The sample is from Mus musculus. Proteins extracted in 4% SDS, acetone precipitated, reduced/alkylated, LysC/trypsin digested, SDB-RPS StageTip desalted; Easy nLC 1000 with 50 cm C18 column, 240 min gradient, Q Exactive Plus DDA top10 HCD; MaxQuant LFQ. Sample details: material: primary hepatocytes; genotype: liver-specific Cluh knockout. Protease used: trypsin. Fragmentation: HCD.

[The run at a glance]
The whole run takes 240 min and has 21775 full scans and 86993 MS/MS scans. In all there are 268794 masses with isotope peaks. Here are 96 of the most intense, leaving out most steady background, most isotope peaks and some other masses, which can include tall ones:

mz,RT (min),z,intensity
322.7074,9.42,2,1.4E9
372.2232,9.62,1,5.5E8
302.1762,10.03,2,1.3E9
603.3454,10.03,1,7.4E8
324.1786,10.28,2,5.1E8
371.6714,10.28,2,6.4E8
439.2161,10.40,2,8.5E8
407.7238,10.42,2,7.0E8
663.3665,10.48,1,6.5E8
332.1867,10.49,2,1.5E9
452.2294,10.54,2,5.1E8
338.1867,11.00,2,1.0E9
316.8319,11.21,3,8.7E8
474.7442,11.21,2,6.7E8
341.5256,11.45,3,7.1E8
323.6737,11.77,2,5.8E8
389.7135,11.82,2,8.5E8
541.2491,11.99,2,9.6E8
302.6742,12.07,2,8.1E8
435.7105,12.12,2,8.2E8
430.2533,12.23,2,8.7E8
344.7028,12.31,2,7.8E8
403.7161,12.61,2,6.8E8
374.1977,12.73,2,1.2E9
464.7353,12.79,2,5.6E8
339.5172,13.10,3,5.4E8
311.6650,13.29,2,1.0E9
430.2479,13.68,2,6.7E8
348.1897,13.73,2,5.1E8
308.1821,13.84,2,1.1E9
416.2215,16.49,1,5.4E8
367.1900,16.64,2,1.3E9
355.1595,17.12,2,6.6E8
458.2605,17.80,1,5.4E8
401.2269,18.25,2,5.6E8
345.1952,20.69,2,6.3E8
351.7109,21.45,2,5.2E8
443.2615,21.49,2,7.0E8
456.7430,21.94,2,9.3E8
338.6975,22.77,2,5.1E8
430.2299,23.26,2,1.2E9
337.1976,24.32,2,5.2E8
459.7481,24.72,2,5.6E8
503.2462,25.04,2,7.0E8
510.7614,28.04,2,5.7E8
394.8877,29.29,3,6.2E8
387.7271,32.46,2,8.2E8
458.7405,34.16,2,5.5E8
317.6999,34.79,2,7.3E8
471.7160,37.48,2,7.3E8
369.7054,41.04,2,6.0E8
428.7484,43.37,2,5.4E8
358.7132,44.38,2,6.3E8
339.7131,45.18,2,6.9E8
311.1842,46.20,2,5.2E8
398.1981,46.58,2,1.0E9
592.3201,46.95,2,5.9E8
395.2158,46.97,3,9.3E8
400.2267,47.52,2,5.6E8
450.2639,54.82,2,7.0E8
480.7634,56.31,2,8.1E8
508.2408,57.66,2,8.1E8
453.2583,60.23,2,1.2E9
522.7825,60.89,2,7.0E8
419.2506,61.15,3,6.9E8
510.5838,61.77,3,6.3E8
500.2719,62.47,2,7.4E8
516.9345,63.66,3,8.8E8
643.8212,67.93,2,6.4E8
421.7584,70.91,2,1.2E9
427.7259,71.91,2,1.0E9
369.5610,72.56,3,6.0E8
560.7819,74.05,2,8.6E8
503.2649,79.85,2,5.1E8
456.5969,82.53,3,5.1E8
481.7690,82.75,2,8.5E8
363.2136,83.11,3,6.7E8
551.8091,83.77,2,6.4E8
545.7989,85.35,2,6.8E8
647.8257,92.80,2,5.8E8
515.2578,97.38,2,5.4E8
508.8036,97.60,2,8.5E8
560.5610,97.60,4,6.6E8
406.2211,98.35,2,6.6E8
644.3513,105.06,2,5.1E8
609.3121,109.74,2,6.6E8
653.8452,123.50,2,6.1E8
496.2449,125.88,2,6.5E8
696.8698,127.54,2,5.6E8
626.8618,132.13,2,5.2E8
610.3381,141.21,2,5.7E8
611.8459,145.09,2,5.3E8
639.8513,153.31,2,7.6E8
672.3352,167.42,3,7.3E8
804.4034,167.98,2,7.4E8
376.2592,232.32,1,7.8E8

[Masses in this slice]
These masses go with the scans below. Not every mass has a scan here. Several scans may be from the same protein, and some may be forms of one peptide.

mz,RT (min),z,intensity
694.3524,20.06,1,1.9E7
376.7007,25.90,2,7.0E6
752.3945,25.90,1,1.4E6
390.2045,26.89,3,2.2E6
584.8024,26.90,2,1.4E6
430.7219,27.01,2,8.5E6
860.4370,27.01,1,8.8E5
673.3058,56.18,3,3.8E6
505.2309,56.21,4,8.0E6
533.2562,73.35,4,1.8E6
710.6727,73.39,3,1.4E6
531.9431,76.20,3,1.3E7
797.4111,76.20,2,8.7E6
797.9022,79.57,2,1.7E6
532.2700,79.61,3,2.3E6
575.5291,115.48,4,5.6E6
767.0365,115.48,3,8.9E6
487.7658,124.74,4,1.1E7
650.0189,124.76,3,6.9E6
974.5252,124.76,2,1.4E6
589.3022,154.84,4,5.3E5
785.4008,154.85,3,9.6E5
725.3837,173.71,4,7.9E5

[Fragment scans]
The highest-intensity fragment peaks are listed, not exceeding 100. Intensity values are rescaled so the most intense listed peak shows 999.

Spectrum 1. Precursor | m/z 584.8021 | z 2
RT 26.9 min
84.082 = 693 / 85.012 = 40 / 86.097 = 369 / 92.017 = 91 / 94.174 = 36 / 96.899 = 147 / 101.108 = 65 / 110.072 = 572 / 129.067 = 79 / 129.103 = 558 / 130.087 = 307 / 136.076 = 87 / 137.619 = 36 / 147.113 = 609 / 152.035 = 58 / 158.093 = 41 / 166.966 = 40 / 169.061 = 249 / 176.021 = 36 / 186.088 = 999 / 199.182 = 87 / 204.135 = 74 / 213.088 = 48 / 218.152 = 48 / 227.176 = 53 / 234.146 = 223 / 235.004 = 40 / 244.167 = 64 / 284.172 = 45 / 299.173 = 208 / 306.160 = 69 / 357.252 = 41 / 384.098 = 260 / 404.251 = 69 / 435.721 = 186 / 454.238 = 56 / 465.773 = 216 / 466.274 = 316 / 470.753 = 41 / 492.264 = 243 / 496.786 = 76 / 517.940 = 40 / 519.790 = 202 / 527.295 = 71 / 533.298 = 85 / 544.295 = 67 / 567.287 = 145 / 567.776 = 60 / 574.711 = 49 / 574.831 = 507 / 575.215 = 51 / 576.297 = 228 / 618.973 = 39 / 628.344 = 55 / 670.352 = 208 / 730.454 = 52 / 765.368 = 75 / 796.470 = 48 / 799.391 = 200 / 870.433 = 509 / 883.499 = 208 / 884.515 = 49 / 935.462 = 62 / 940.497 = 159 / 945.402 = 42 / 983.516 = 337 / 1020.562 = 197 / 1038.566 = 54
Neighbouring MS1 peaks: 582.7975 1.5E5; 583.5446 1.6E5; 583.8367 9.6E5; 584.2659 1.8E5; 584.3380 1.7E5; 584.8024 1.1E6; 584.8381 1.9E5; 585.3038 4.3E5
Peak assignments: 147.113 y1 +K, 234.146 y2 +S, 404.251 y4 +GI, 533.298 y5 +E, 670.352 y6 +H, 799.391 y7 +E, 870.433 y8 +A, 435.721 y8(2+), 983.516 y9 +L, 492.264 y9(2+), 186.088 b2 +GQ, 299.173 b3 +L, 935.462 b9, 129.103 y1-H2O, 130.087 y1-NH3, 169.061 b2-NH3, 158.093 a2, 576.297 p-NH3(2+), 84.082 K-NH3 immonium, 86.097 L/I immonium, 101.108 K immonium, 110.072 H immonium
Assignment: GQLAEHEGISK
Conf.: 99%
Source protein: Regulator of microtubule dynamics protein 3 (Rmdn3, Q3UJU9)

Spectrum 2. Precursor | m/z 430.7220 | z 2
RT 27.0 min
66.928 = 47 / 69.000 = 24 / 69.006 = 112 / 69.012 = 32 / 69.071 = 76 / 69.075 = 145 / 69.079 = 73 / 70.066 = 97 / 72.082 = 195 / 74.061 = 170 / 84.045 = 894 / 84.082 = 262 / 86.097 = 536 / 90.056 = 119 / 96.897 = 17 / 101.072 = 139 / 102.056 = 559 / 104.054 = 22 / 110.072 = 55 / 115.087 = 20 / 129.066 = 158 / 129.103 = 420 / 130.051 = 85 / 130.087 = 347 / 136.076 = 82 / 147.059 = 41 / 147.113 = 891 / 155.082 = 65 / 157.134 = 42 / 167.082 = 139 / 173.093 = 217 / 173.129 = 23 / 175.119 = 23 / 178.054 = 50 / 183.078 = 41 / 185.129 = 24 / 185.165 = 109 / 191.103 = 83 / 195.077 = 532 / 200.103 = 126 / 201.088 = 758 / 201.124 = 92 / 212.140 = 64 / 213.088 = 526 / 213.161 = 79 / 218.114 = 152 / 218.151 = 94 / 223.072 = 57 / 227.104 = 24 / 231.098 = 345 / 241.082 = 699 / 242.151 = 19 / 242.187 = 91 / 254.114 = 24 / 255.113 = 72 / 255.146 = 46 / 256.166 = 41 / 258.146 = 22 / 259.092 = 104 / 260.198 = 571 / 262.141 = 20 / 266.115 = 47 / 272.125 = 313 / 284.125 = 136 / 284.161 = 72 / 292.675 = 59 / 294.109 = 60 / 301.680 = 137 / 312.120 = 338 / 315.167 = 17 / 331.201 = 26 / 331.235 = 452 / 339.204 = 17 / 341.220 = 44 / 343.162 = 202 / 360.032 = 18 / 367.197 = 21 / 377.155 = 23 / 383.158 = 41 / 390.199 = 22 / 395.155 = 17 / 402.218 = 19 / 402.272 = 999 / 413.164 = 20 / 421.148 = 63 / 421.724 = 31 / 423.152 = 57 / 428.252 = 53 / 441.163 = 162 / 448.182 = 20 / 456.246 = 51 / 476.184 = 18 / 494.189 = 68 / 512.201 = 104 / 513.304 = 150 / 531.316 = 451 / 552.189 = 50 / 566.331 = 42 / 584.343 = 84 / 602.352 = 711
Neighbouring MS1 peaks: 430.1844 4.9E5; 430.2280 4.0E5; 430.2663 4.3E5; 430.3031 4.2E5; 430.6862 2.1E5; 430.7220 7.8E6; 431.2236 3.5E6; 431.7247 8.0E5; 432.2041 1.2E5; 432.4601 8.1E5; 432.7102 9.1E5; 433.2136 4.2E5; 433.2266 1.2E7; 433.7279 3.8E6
Peak assignments: 147.113 y1 +K, 260.198 y2 +L, 331.235 y3 +A, 402.272 y4 +A, 531.316 y5 +E, 602.352 y6 +A, 301.680 y6(2+), 259.092 b2 +EE, 129.103 y1-H2O, 130.087 y1-NH3, 242.187 y2-H2O, 513.304 y5-H2O, 584.343 y6-H2O, 292.675 y6-H2O(2+), 241.082 b2-H2O, 312.120 b3-H2O, 441.163 b4-H2O, 512.201 b5-H2O, 102.056 a1, 231.098 a2, 157.134 internal AL-CO, 173.093 internal EA-CO, 183.078 internal EA-H2O, 185.129 internal AL, 201.088 internal EA, 254.114 internal AEA-H2O, 256.166 internal AAL, 272.125 internal AEA, 343.162 internal AEAA, 84.045 E-H2O immonium, 84.082 K-NH3 immonium, 86.097 L/I immonium
Assignment: EEAEAALK
Conf.: 99%
Source protein: Regulator of microtubule dynamics protein 3 (Rmdn3, Q3UJU9)

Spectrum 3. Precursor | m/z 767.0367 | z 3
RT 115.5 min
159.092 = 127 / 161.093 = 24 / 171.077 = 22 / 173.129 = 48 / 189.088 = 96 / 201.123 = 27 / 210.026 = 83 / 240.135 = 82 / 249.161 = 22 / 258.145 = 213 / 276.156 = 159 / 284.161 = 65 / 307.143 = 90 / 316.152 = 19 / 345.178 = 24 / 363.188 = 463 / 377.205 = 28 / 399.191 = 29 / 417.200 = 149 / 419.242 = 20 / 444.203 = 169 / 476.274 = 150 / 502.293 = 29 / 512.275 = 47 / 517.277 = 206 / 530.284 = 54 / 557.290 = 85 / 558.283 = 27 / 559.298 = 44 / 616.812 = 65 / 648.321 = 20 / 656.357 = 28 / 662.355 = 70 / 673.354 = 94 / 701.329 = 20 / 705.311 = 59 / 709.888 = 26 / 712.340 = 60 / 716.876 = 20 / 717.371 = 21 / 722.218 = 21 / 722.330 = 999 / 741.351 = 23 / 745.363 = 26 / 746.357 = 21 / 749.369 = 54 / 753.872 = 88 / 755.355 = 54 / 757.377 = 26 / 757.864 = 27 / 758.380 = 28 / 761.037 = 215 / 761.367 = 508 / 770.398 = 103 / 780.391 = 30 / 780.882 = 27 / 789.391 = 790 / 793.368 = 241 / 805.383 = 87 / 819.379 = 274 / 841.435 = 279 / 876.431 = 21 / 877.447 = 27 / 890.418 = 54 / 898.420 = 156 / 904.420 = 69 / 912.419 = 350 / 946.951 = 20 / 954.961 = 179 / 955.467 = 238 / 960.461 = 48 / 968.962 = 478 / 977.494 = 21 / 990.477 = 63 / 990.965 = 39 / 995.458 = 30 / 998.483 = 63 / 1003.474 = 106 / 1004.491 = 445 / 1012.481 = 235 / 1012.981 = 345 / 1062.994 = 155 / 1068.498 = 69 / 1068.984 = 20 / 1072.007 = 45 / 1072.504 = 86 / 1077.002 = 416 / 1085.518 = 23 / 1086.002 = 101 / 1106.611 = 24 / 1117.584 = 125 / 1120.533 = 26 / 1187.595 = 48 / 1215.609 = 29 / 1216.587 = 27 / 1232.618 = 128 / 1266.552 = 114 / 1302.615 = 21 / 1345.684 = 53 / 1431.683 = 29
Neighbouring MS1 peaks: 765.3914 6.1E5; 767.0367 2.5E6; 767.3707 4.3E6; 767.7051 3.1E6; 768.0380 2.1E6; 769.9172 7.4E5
Peak assignments: 276.156 y2 +EK, 363.188 y3 +S, 476.274 y4 +L, 662.355 y5 +W, 877.447 y7 +SQ, 517.277 y8(2+) +R, 648.321 y10(2+) +FD, 753.872 y12(2+) +PN, 789.391 y13(2+) +A, 990.477 y17(2+), 1072.007 y18(2+) +Y, 419.242 b3 +RYV, 722.330 b6 +MGD, 793.368 b7 +A, 890.418 b8 +P, 1266.552 b11 +NFD, 755.355 b13(2+) +RS, 819.379 b14(2+) +Q, 912.419 b15(2+) +W, 968.962 b16(2+) +L, 1012.481 b17(2+) +S, 1077.002 b18(2+) +E, 258.145 y2-H2O, 345.178 y3-H2O, 745.363 y12-NH3(2+), 780.391 y13-H2O(2+), 780.882 y13-NH3(2+), 1062.994 y18-H2O(2+), 705.311 b6-NH3, 960.461 b16-NH3(2+), 1003.474 b17-H2O(2+), 1068.498 b18-NH3(2+), 761.037 p-H2O(3+), 761.367 p-NH3(3+), 173.129 internal LS-CO, 201.123 internal LS, 558.283 internal RSQW, 159.092 W immonium, 1012.981 b17(2+) iso1, 1072.504 y18(2+) iso1
Assignment: RYVMGDAPNFDRSQWLSEK
Conf.: 99%
Source protein: Glutathione S-transferase Mu 3 (Gstm3, P19639)

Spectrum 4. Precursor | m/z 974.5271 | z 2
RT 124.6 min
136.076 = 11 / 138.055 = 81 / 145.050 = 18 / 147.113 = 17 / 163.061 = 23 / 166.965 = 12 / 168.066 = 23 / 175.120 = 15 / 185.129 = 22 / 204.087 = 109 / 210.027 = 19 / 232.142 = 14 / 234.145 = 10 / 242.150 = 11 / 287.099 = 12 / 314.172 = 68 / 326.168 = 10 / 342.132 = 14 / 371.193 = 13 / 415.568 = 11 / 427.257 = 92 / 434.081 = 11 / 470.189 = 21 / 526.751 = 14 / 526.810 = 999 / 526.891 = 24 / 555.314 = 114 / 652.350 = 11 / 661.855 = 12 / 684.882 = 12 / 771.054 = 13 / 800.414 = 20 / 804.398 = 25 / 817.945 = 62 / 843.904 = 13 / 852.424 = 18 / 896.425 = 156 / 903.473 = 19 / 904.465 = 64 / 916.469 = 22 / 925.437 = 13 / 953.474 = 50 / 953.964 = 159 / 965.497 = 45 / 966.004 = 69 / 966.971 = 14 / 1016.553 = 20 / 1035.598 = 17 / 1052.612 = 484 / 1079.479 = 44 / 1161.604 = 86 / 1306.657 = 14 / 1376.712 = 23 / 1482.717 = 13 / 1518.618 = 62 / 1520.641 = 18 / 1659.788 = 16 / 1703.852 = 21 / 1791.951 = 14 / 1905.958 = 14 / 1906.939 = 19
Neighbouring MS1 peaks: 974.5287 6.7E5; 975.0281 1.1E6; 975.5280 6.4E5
Peak assignments: 175.120 y1 +R, 232.142 y2 +G, 1052.612 y9, 526.810 y9(2+), 817.945 y14(2+), 185.129 b2 +AI, 314.172 b3 +E, 427.257 b4 +L, 555.314 b5 +Q, 1035.598 y9-NH3, 1376.712 y12-NH3, 966.004 p-NH3(2+), 242.150 internal LQ, 342.132 internal PED, 371.193 internal ELQ, 470.189 internal QPED
Assignment: AIELQPEDPRGHFLLGR
Conf.: 90%
Source protein: Regulator of microtubule dynamics protein 3 (Rmdn3, Q3UJU9)

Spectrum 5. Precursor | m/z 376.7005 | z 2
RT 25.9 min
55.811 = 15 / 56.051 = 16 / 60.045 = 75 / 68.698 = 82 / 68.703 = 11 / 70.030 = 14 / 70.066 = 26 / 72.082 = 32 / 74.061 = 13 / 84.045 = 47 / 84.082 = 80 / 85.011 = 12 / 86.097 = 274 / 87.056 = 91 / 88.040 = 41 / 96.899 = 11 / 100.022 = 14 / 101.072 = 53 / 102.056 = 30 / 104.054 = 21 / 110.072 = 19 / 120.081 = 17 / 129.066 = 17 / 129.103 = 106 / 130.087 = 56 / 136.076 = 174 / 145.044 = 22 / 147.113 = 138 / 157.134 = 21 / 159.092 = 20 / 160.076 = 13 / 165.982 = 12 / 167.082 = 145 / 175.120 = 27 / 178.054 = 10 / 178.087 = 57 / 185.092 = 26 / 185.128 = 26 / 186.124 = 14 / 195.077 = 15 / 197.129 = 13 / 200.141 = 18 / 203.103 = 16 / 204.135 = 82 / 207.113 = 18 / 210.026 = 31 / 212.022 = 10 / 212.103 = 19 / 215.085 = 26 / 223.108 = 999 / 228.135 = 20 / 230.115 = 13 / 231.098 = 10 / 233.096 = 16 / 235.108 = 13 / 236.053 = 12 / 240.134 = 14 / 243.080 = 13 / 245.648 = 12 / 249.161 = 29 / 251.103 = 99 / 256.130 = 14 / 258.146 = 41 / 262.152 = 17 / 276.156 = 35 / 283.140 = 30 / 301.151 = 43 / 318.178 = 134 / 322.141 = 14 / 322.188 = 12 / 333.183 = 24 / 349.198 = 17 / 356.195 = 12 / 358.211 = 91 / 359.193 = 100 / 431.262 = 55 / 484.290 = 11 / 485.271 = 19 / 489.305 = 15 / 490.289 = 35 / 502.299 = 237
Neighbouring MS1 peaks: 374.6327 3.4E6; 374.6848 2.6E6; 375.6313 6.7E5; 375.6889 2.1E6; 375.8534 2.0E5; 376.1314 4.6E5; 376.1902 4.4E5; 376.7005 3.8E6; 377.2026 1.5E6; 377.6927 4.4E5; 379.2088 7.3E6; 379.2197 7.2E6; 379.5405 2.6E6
Peak assignments: 147.113 y1 +K, 204.135 y2 +G, 318.178 y3 +N, 431.262 y4 +L, 502.299 y5 +A, 333.183 y6(2+) +Y, 251.103 b2 +SY, 322.141 b3 +A, 129.103 y1-H2O, 130.087 y1-NH3, 186.124 y2-H2O, 301.151 y3-NH3, 485.271 y5-NH3, 233.096 b2-H2O, 60.045 a1, 223.108 a2, 157.134 internal AL-CO, 185.128 internal AL, 200.141 internal LN-CO, 207.113 internal YA-CO, 228.135 internal LN, 235.108 internal YA, 356.195 internal ALNG, 84.082 K-NH3 immonium, 86.097 L/I immonium, 87.056 N immonium, 136.076 Y immonium
Assignment: SYALNGK
Conf.: 99%
Source protein: Regulator of microtubule dynamics protein 3 (Rmdn3, Q3UJU9)

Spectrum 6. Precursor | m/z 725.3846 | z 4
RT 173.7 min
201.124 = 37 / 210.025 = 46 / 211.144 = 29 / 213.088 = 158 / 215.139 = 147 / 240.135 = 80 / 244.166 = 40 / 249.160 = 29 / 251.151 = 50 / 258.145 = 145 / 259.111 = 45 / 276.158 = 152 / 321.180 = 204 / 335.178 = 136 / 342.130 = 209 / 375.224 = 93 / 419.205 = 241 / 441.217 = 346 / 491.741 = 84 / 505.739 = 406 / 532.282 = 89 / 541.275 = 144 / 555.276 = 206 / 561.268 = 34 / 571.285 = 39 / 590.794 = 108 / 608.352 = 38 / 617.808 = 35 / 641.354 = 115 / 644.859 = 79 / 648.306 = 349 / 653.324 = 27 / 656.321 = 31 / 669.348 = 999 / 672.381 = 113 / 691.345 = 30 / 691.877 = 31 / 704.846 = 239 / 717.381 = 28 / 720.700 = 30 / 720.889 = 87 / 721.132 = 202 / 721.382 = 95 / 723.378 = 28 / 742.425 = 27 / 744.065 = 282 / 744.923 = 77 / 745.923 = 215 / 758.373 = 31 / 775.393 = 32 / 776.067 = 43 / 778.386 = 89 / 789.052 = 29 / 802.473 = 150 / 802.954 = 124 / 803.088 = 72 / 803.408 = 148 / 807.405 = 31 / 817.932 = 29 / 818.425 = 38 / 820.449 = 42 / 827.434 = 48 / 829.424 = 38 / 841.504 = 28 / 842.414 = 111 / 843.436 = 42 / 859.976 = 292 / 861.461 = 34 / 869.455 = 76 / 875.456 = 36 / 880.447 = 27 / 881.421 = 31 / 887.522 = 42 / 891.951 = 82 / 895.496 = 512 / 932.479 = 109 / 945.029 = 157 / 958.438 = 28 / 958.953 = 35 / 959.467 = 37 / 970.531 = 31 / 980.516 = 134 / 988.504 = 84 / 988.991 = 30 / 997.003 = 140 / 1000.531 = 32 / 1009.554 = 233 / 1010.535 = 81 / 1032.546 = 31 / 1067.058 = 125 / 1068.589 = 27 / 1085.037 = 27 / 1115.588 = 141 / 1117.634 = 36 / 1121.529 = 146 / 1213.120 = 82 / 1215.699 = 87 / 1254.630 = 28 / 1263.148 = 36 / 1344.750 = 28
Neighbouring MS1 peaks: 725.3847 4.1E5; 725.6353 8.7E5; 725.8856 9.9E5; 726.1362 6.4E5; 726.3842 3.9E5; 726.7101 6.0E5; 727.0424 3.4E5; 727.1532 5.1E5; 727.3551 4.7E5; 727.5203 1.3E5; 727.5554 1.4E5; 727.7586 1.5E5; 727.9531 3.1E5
Peak assignments: 276.158 y2 +EK, 375.224 y3 +V, 887.522 y8, 1215.699 y11 +VTQ, 608.352 y11(2+), 672.381 y12(2+) +Q, 745.923 y13(2+) +F, 802.473 y14(2+) +L, 859.976 y15(2+) +D, 895.496 y16(2+) +A, 945.029 y17(2+) +V, 1009.554 y18(2+) +E, 1067.058 y19(2+) +D, 1115.588 y20(2+) +P, 744.065 y20(3+), 827.434 y22(3+) +LH, 419.205 b3 +FRD, 532.282 b4 +L, 669.348 b5 +H, 335.178 b5(2+), 881.421 b7 +PD, 441.217 b7(2+), 505.739 b8(2+) +E, 555.276 b9(2+) +V, 590.794 b10(2+) +A, 648.306 b11(2+) +D, 704.846 b12(2+) +L, 778.386 b13(2+) +F, 842.414 b14(2+) +Q, 891.951 b15(2+) +V, 723.378 b18(3+) +TQR, 775.393 b20(3+) +VG, 1213.120 b21(2+) +T, 258.145 y2-H2O, 1000.531 y18-H2O(2+), 641.354 a5, 720.889 p-H2O(4+), 721.132 p-NH3(4+), 201.124 internal VT, 213.088 internal PD, 251.151 internal LH, 342.130 internal PDE, 721.382 p-NH3(4+) iso1
Assignment: FRDLHPDEVADLFQVTQRVGTVVEK
Conf.: 99%
Source protein: Bis(5'-adenosyl)-triphosphatase (Fhit, O89106)

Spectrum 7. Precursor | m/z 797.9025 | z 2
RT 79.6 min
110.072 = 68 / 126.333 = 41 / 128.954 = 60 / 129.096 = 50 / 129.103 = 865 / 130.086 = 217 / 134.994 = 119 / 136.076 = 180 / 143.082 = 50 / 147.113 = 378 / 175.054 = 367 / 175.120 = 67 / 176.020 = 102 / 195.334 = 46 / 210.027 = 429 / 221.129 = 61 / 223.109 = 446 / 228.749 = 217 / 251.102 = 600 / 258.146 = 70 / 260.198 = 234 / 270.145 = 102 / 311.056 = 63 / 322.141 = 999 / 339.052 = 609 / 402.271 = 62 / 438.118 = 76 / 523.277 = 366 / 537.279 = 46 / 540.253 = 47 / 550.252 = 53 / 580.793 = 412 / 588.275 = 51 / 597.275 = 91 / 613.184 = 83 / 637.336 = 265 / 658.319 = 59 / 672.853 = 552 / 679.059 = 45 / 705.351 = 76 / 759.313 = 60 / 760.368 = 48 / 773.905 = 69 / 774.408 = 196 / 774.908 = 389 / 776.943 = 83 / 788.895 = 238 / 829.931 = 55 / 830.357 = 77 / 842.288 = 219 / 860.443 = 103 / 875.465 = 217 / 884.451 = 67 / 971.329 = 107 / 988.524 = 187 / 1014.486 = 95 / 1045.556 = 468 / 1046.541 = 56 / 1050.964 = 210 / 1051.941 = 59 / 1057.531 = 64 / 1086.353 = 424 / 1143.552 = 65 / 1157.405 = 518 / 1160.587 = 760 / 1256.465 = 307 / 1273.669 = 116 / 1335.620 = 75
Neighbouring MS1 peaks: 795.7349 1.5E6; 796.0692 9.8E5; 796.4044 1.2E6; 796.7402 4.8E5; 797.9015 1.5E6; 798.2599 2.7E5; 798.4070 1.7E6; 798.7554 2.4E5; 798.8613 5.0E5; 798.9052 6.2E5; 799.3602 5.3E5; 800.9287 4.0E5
Against scan 2, the neutral mass is about 734.36 Da heavier. The peaks in common include scan 2's y1, y2 and y4.
Peak assignments: 147.113 y1 +K, 260.198 y2 +L, 402.271 y4 +AA, 860.443 y8, 988.524 y9 +K, 1045.556 y10 +G, 523.277 y10(2+), 1160.587 y11 +N[Deamidated], 580.793 y11(2+), 1273.669 y12 +L, 637.336 y12(2+), 672.853 y13(2+) +A, 251.102 b2 +SY, 322.141 b3 +A, 550.252 b5 +LN[Deamidated], 597.275 b11(2+), 1335.620 b13 +AA, 129.103 y1-H2O, 130.086 y1-NH3, 1143.552 y11-NH3, 588.275 b11-H2O(2+), 223.109 a2, 788.895 p-H2O(2+), 143.082 internal AA, 258.146 internal KE, 136.076 Y immonium
Assignment: SYALN[Deamidated]GKEEAEAALK
Conf.: 99%
Source protein: Regulator of microtubule dynamics protein 3 (Rmdn3, Q3UJU9)

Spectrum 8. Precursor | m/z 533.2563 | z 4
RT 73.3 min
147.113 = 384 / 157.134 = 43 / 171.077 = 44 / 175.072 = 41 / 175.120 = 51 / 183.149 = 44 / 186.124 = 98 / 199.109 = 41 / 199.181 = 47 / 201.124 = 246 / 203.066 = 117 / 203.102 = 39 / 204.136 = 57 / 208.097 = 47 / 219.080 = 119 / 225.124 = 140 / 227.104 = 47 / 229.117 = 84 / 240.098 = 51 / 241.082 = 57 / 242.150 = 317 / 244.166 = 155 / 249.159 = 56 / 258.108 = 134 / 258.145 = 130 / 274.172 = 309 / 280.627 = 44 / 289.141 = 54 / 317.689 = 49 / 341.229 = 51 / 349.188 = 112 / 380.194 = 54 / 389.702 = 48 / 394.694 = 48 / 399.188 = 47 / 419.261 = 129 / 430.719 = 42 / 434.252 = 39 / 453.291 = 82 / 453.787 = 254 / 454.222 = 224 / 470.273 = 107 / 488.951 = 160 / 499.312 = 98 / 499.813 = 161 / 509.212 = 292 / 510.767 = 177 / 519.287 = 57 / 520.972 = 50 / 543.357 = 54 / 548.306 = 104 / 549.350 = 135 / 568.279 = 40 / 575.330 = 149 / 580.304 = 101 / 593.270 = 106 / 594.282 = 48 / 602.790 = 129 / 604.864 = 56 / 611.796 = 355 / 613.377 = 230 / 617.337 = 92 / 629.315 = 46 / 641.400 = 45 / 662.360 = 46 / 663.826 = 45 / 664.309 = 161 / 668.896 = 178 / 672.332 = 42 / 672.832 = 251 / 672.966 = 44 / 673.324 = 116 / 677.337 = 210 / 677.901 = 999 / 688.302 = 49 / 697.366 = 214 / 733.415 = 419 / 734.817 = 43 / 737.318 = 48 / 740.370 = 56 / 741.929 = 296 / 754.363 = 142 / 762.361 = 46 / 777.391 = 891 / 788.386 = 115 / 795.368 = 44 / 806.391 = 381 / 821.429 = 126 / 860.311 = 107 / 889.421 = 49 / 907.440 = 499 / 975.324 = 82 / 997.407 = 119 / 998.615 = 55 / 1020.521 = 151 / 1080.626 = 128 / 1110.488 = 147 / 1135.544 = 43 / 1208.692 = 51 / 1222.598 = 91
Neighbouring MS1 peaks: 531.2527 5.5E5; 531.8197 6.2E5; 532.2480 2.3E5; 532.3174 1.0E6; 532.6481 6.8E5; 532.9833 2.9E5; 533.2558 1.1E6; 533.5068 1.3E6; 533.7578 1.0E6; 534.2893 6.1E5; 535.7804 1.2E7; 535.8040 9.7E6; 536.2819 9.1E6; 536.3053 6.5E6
Peak assignments: 147.113 y1 +K, 419.261 y4 +SGK, 548.306 y5 +E, 677.337 y6 +E, 806.391 y7 +E, 907.440 y8 +T, 454.222 y8(2+), 1020.521 y9 +L, 510.767 y9(2+), 1135.544 y10 +D, 568.279 y10(2+), 1222.598 y11 +S, 611.796 y11(2+), 734.817 y13(2+) +DM, 672.966 y18(3+), 341.229 b3 +LAR, 575.330 b5 +AY, 662.360 b6 +S, 777.391 b7 +D, 1110.488 b10 +MSD, 788.386 y7-H2O, 394.694 y7-H2O(2+), 889.421 y8-H2O, 602.790 y11-H2O(2+), 380.194 b7-H2O(2+), 157.134 a2
Assignment: LARAYSDMSDLTEEESGKK
Conf.: 99%
Source protein: Regulator of microtubule dynamics protein 3 (Rmdn3, Q3UJU9)

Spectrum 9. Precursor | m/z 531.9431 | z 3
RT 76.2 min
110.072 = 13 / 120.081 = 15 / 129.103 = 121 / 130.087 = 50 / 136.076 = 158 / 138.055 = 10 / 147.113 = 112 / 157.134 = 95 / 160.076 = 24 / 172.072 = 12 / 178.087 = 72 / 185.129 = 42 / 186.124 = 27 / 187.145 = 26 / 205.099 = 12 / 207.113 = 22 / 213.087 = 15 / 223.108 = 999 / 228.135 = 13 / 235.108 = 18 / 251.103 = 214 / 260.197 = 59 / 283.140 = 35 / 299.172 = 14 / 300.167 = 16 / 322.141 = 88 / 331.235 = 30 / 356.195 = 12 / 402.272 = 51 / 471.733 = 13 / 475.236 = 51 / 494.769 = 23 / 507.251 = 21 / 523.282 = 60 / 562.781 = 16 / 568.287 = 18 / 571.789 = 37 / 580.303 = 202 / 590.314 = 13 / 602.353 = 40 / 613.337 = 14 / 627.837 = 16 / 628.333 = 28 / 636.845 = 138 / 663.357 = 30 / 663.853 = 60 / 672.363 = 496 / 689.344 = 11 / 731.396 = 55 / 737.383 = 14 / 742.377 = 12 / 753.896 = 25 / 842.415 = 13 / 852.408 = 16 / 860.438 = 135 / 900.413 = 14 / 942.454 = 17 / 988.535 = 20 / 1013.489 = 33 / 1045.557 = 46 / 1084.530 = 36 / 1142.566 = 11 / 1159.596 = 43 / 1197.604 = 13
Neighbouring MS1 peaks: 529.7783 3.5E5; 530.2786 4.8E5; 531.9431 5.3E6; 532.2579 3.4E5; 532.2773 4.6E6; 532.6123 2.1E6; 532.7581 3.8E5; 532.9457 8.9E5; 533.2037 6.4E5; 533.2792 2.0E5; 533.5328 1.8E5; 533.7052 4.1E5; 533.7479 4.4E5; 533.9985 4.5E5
Compared with scan 7, this peptide measures about 0.98 Da lighter. Shared peaks include that scan's b3, y1, y2, y4, y8, y9, y10 and y10(2+). Shifted by that mass, divided by the ion's charge: that scan's y11 to 1159.596, y11(2+) to 580.303, y12(2+) to 636.845, y13(2+) to 672.363.
Peak assignments: 147.113 y1 +K, 260.197 y2 +L, 331.235 y3 +A, 402.272 y4 +A, 602.353 y6 +AE, 731.396 y7 +E, 860.438 y8 +E, 988.535 y9 +K, 494.769 y9(2+), 1045.557 y10 +G, 523.282 y10(2+), 1159.596 y11 +N, 580.303 y11(2+), 636.845 y12(2+) +L, 672.363 y13(2+) +A, 753.896 y14(2+) +Y, 251.103 b2 +SY, 322.141 b3 +A, 129.103 y1-H2O, 130.087 y1-NH3, 1142.566 y11-NH3, 571.789 y11-NH3(2+), 627.837 y12-H2O(2+), 628.333 y12-NH3(2+), 663.357 y13-H2O(2+), 663.853 y13-NH3(2+), 223.108 a2, 157.134 internal AL-CO, 172.072 internal NG, 185.129 internal AL, 186.124 internal GK, 207.113 internal YA-CO, 228.135 internal LN, 235.108 internal YA, 299.172 internal ALN, 300.167 internal NGK, 356.195 internal ALNG, 136.076 Y immonium
Assignment: SYALNGKEEAEAALK
Conf.: 99%
Source protein: Regulator of microtubule dynamics protein 3 (Rmdn3, Q3UJU9)

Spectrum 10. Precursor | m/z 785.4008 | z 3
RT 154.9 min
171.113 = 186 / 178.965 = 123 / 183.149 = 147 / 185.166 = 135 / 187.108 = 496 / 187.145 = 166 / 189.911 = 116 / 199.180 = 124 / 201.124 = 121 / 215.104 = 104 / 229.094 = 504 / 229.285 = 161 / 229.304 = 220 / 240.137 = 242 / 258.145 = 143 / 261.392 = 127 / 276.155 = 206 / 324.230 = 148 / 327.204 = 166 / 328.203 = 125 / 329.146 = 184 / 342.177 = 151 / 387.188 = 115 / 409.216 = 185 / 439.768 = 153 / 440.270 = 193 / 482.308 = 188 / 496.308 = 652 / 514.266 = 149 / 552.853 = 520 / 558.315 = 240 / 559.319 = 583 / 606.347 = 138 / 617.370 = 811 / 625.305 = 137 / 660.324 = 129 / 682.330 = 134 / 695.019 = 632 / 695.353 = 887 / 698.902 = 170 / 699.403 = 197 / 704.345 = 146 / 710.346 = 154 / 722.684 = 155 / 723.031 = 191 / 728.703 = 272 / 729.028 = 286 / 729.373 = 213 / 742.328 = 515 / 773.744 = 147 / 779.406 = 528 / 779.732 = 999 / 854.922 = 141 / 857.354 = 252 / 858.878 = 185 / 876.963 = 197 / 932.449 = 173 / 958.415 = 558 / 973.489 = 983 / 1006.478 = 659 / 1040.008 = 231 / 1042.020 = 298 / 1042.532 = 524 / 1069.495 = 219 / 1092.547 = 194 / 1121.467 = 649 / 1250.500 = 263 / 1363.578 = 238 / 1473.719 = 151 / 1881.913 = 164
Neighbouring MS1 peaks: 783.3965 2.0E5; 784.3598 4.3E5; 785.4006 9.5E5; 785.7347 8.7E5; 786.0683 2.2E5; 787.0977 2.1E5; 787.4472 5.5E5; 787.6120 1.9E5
Peak assignments: 276.155 y2 +EK, 742.328 y6, 857.354 y7 +D, 958.415 y8 +T, 1121.467 y9 +Y, 1250.500 y10 +E, 1363.578 y11 +L, 973.489 y16(2+), 1042.020 y17(2+) +H, 695.019 y17(3+), 1092.547 y18(2+) +T, 728.703 y18(3+), 171.113 b2 +GL, 409.216 b4 +TH, 439.768 b8(2+), 496.308 b9(2+) +L, 552.853 b10(2+) +L, 617.370 b11(2+) +E, 698.902 b12(2+) +Y, 1040.008 b18(2+), 258.145 y2-H2O, 387.188 y3-H2O, 779.406 p-H2O(3+), 779.732 p-NH3(3+), 201.124 internal SI, 695.353 y17(3+) iso1, 699.403 b12(2+) iso1
Assignment: GLTHSIRLLLEYTDSSYEEK
Conf.: 99%
Source protein: Glutathione S-transferase Mu 3 (Gstm3, P19639)

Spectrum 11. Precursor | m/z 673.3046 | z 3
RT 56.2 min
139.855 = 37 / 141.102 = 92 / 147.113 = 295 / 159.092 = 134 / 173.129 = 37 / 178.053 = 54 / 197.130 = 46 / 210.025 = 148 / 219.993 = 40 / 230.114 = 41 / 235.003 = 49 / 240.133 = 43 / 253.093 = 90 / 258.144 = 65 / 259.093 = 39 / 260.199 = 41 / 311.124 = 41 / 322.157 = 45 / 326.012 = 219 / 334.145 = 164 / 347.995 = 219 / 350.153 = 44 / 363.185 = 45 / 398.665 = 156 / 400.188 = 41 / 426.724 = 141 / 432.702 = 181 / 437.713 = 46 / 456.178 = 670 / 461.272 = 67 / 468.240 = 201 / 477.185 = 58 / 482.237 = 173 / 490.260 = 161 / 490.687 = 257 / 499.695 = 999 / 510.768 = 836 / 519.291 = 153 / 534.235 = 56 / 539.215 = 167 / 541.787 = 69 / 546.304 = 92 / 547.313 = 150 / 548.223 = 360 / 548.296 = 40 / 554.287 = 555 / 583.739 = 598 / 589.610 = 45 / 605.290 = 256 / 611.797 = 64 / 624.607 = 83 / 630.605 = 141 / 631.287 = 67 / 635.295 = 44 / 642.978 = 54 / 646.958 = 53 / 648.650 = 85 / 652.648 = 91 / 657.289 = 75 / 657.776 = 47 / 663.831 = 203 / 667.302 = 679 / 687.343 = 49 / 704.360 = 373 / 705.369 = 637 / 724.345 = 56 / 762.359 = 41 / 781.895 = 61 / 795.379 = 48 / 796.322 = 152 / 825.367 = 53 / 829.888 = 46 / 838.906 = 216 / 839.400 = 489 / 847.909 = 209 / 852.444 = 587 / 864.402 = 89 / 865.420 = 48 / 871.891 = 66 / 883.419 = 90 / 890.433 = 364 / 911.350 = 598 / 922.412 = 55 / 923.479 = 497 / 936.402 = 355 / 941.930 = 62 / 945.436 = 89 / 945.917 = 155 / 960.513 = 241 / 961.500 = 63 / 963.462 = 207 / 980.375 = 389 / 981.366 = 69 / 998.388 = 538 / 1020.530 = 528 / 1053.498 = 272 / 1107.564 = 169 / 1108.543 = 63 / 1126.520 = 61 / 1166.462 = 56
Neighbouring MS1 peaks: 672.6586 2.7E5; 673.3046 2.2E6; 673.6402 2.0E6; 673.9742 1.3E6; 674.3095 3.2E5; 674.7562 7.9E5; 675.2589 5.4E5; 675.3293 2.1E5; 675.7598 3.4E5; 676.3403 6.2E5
Peak assignments: 147.113 y1 +K, 363.185 y3 +SE, 519.291 y4 +R, 705.369 y5 +W, 852.444 y6 +F, 426.724 y6(2+), 923.479 y7 +A, 1020.530 y8 +P, 510.768 y8(2+), 1107.564 y9 +S, 554.287 y9(2+), 611.797 y10(2+) +D, 883.419 y14(2+), 253.093 b2 +HD, 334.145 b5(2+) +REE, 796.322 b6 +E, 398.665 b6(2+), 911.350 b7 +D, 456.178 b7(2+), 998.388 b8 +S, 499.695 b8(2+), 548.223 b9(2+) +P, 1166.462 b10 +A, 583.739 b10(2+), 871.891 b14(2+), 936.402 b15(2+) +E, 258.144 y2-H2O, 980.375 b8-H2O, 981.366 b8-NH3, 490.687 b8-H2O(2+), 539.215 b9-H2O(2+), 667.302 p-H2O(3+), 259.093 internal EE, 490.260 internal FWR, 159.092 W immonium
Assignment: HDREEEDSPAFWRSEK
Conf.: 99%
Source protein: Bis(5'-adenosyl)-triphosphatase (Fhit, O89106)

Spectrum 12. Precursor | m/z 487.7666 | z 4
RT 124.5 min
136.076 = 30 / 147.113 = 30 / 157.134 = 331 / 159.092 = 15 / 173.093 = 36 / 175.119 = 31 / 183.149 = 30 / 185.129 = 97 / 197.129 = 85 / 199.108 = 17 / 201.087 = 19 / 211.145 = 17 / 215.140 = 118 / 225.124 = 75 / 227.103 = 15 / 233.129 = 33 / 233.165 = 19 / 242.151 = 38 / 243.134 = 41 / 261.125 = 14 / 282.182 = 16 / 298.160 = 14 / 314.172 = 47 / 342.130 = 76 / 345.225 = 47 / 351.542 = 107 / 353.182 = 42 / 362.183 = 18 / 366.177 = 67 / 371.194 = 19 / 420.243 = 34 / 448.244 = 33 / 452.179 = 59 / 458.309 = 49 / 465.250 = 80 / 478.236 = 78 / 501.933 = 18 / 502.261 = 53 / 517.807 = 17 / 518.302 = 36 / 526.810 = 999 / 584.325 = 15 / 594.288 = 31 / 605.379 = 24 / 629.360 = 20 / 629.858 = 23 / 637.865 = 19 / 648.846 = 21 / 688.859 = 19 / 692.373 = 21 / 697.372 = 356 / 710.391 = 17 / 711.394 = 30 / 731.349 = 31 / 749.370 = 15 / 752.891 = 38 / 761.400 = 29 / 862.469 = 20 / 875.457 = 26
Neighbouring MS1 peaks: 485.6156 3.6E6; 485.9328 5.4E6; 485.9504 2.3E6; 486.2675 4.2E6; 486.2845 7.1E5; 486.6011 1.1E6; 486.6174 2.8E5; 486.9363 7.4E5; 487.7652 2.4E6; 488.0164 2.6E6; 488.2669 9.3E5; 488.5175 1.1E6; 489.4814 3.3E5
The same neutral mass as scan 4, in a different charge state and at about the same time. The peaks in common include scan 4's b2, b3, y1 and y9(2+).
Peak assignments: 175.119 y1 +R, 345.225 y3 +LG, 458.309 y4 +L, 605.379 y5 +F, 526.810 y9(2+), 351.542 y9(3+), 584.325 y10(2+) +D, 648.846 y11(2+) +E, 697.372 y12(2+) +P, 465.250 y12(3+), 761.400 y13(2+) +Q, 185.129 b2 +AI, 314.172 b3 +E, 518.302 y9-NH3(2+), 688.859 y12-NH3(2+), 752.891 y13-NH3(2+), 157.134 a2, 199.108 internal PE-CO, 215.140 internal IE-CO, 225.124 internal IE-H2O, 227.103 internal PE, 242.151 internal LQ, 243.134 internal IE, 342.130 internal PED, 353.182 internal ELQ-H2O, 371.194 internal ELQ, 448.244 internal PRGH
Assignment: AIELQPEDPRGHFLLGR
Conf.: 99%
Source protein: Regulator of microtubule dynamics protein 3 (Rmdn3, Q3UJU9)

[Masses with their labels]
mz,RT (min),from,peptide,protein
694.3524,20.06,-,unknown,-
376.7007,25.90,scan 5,SYALNGK,Rmdn3
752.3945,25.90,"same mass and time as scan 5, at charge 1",SYALNGK,Rmdn3
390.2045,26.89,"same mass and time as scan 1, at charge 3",GQLAEHEGISK,Rmdn3
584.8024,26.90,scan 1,GQLAEHEGISK,Rmdn3
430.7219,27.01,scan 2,EEAEAALK,Rmdn3
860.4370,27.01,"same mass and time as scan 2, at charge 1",EEAEAALK,Rmdn3
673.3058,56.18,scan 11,HDREEEDSPAFWRSEK,Fhit
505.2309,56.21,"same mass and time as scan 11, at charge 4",HDREEEDSPAFWRSEK,Fhit
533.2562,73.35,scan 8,LARAYSDMSDLTEEESGKK,Rmdn3
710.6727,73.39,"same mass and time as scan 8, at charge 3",LARAYSDMSDLTEEESGKK,Rmdn3
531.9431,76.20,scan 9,SYALNGKEEAEAALK,Rmdn3
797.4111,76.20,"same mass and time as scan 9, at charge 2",SYALNGKEEAEAALK,Rmdn3
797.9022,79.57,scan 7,SYALN[Deamidated]GKEEAEAALK,Rmdn3
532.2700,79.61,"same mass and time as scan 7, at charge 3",SYALN[Deamidated]GKEEAEAALK,Rmdn3
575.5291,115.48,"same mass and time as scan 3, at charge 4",RYVMGDAPNFDRSQWLSEK,Gstm3
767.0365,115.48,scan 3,RYVMGDAPNFDRSQWLSEK,Gstm3
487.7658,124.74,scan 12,AIELQPEDPRGHFLLGR,Rmdn3
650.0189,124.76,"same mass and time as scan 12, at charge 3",AIELQPEDPRGHFLLGR,Rmdn3
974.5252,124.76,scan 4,AIELQPEDPRGHFLLGR,Rmdn3
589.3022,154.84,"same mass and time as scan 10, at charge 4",GLTHSIRLLLEYTDSSYEEK,Gstm3
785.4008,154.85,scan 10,GLTHSIRLLLEYTDSSYEEK,Gstm3
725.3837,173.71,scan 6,FRDLHPDEVADLFQVTQRVGTVVEK,Fhit

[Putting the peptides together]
- Scans 1, 2, 4, 5, 7, 8, 9 and 12: 6 peptides of Regulator of microtubule dynamics protein 3 (Rmdn3, Q3UJU9). These scans cover residues 281-314, 331-341 and 356-372 of its 470 residues.
- Scans 3 and 10: 2 peptides of Glutathione S-transferase Mu 3 (Gstm3, P19639). These scans cover residues 12-50 of its 218 residues.
- Scans 6 and 11: 2 peptides of Bis(5'-adenosyl)-triphosphatase (Fhit, O89106). These scans cover residues 47-71 and 120-135 of its 150 residues.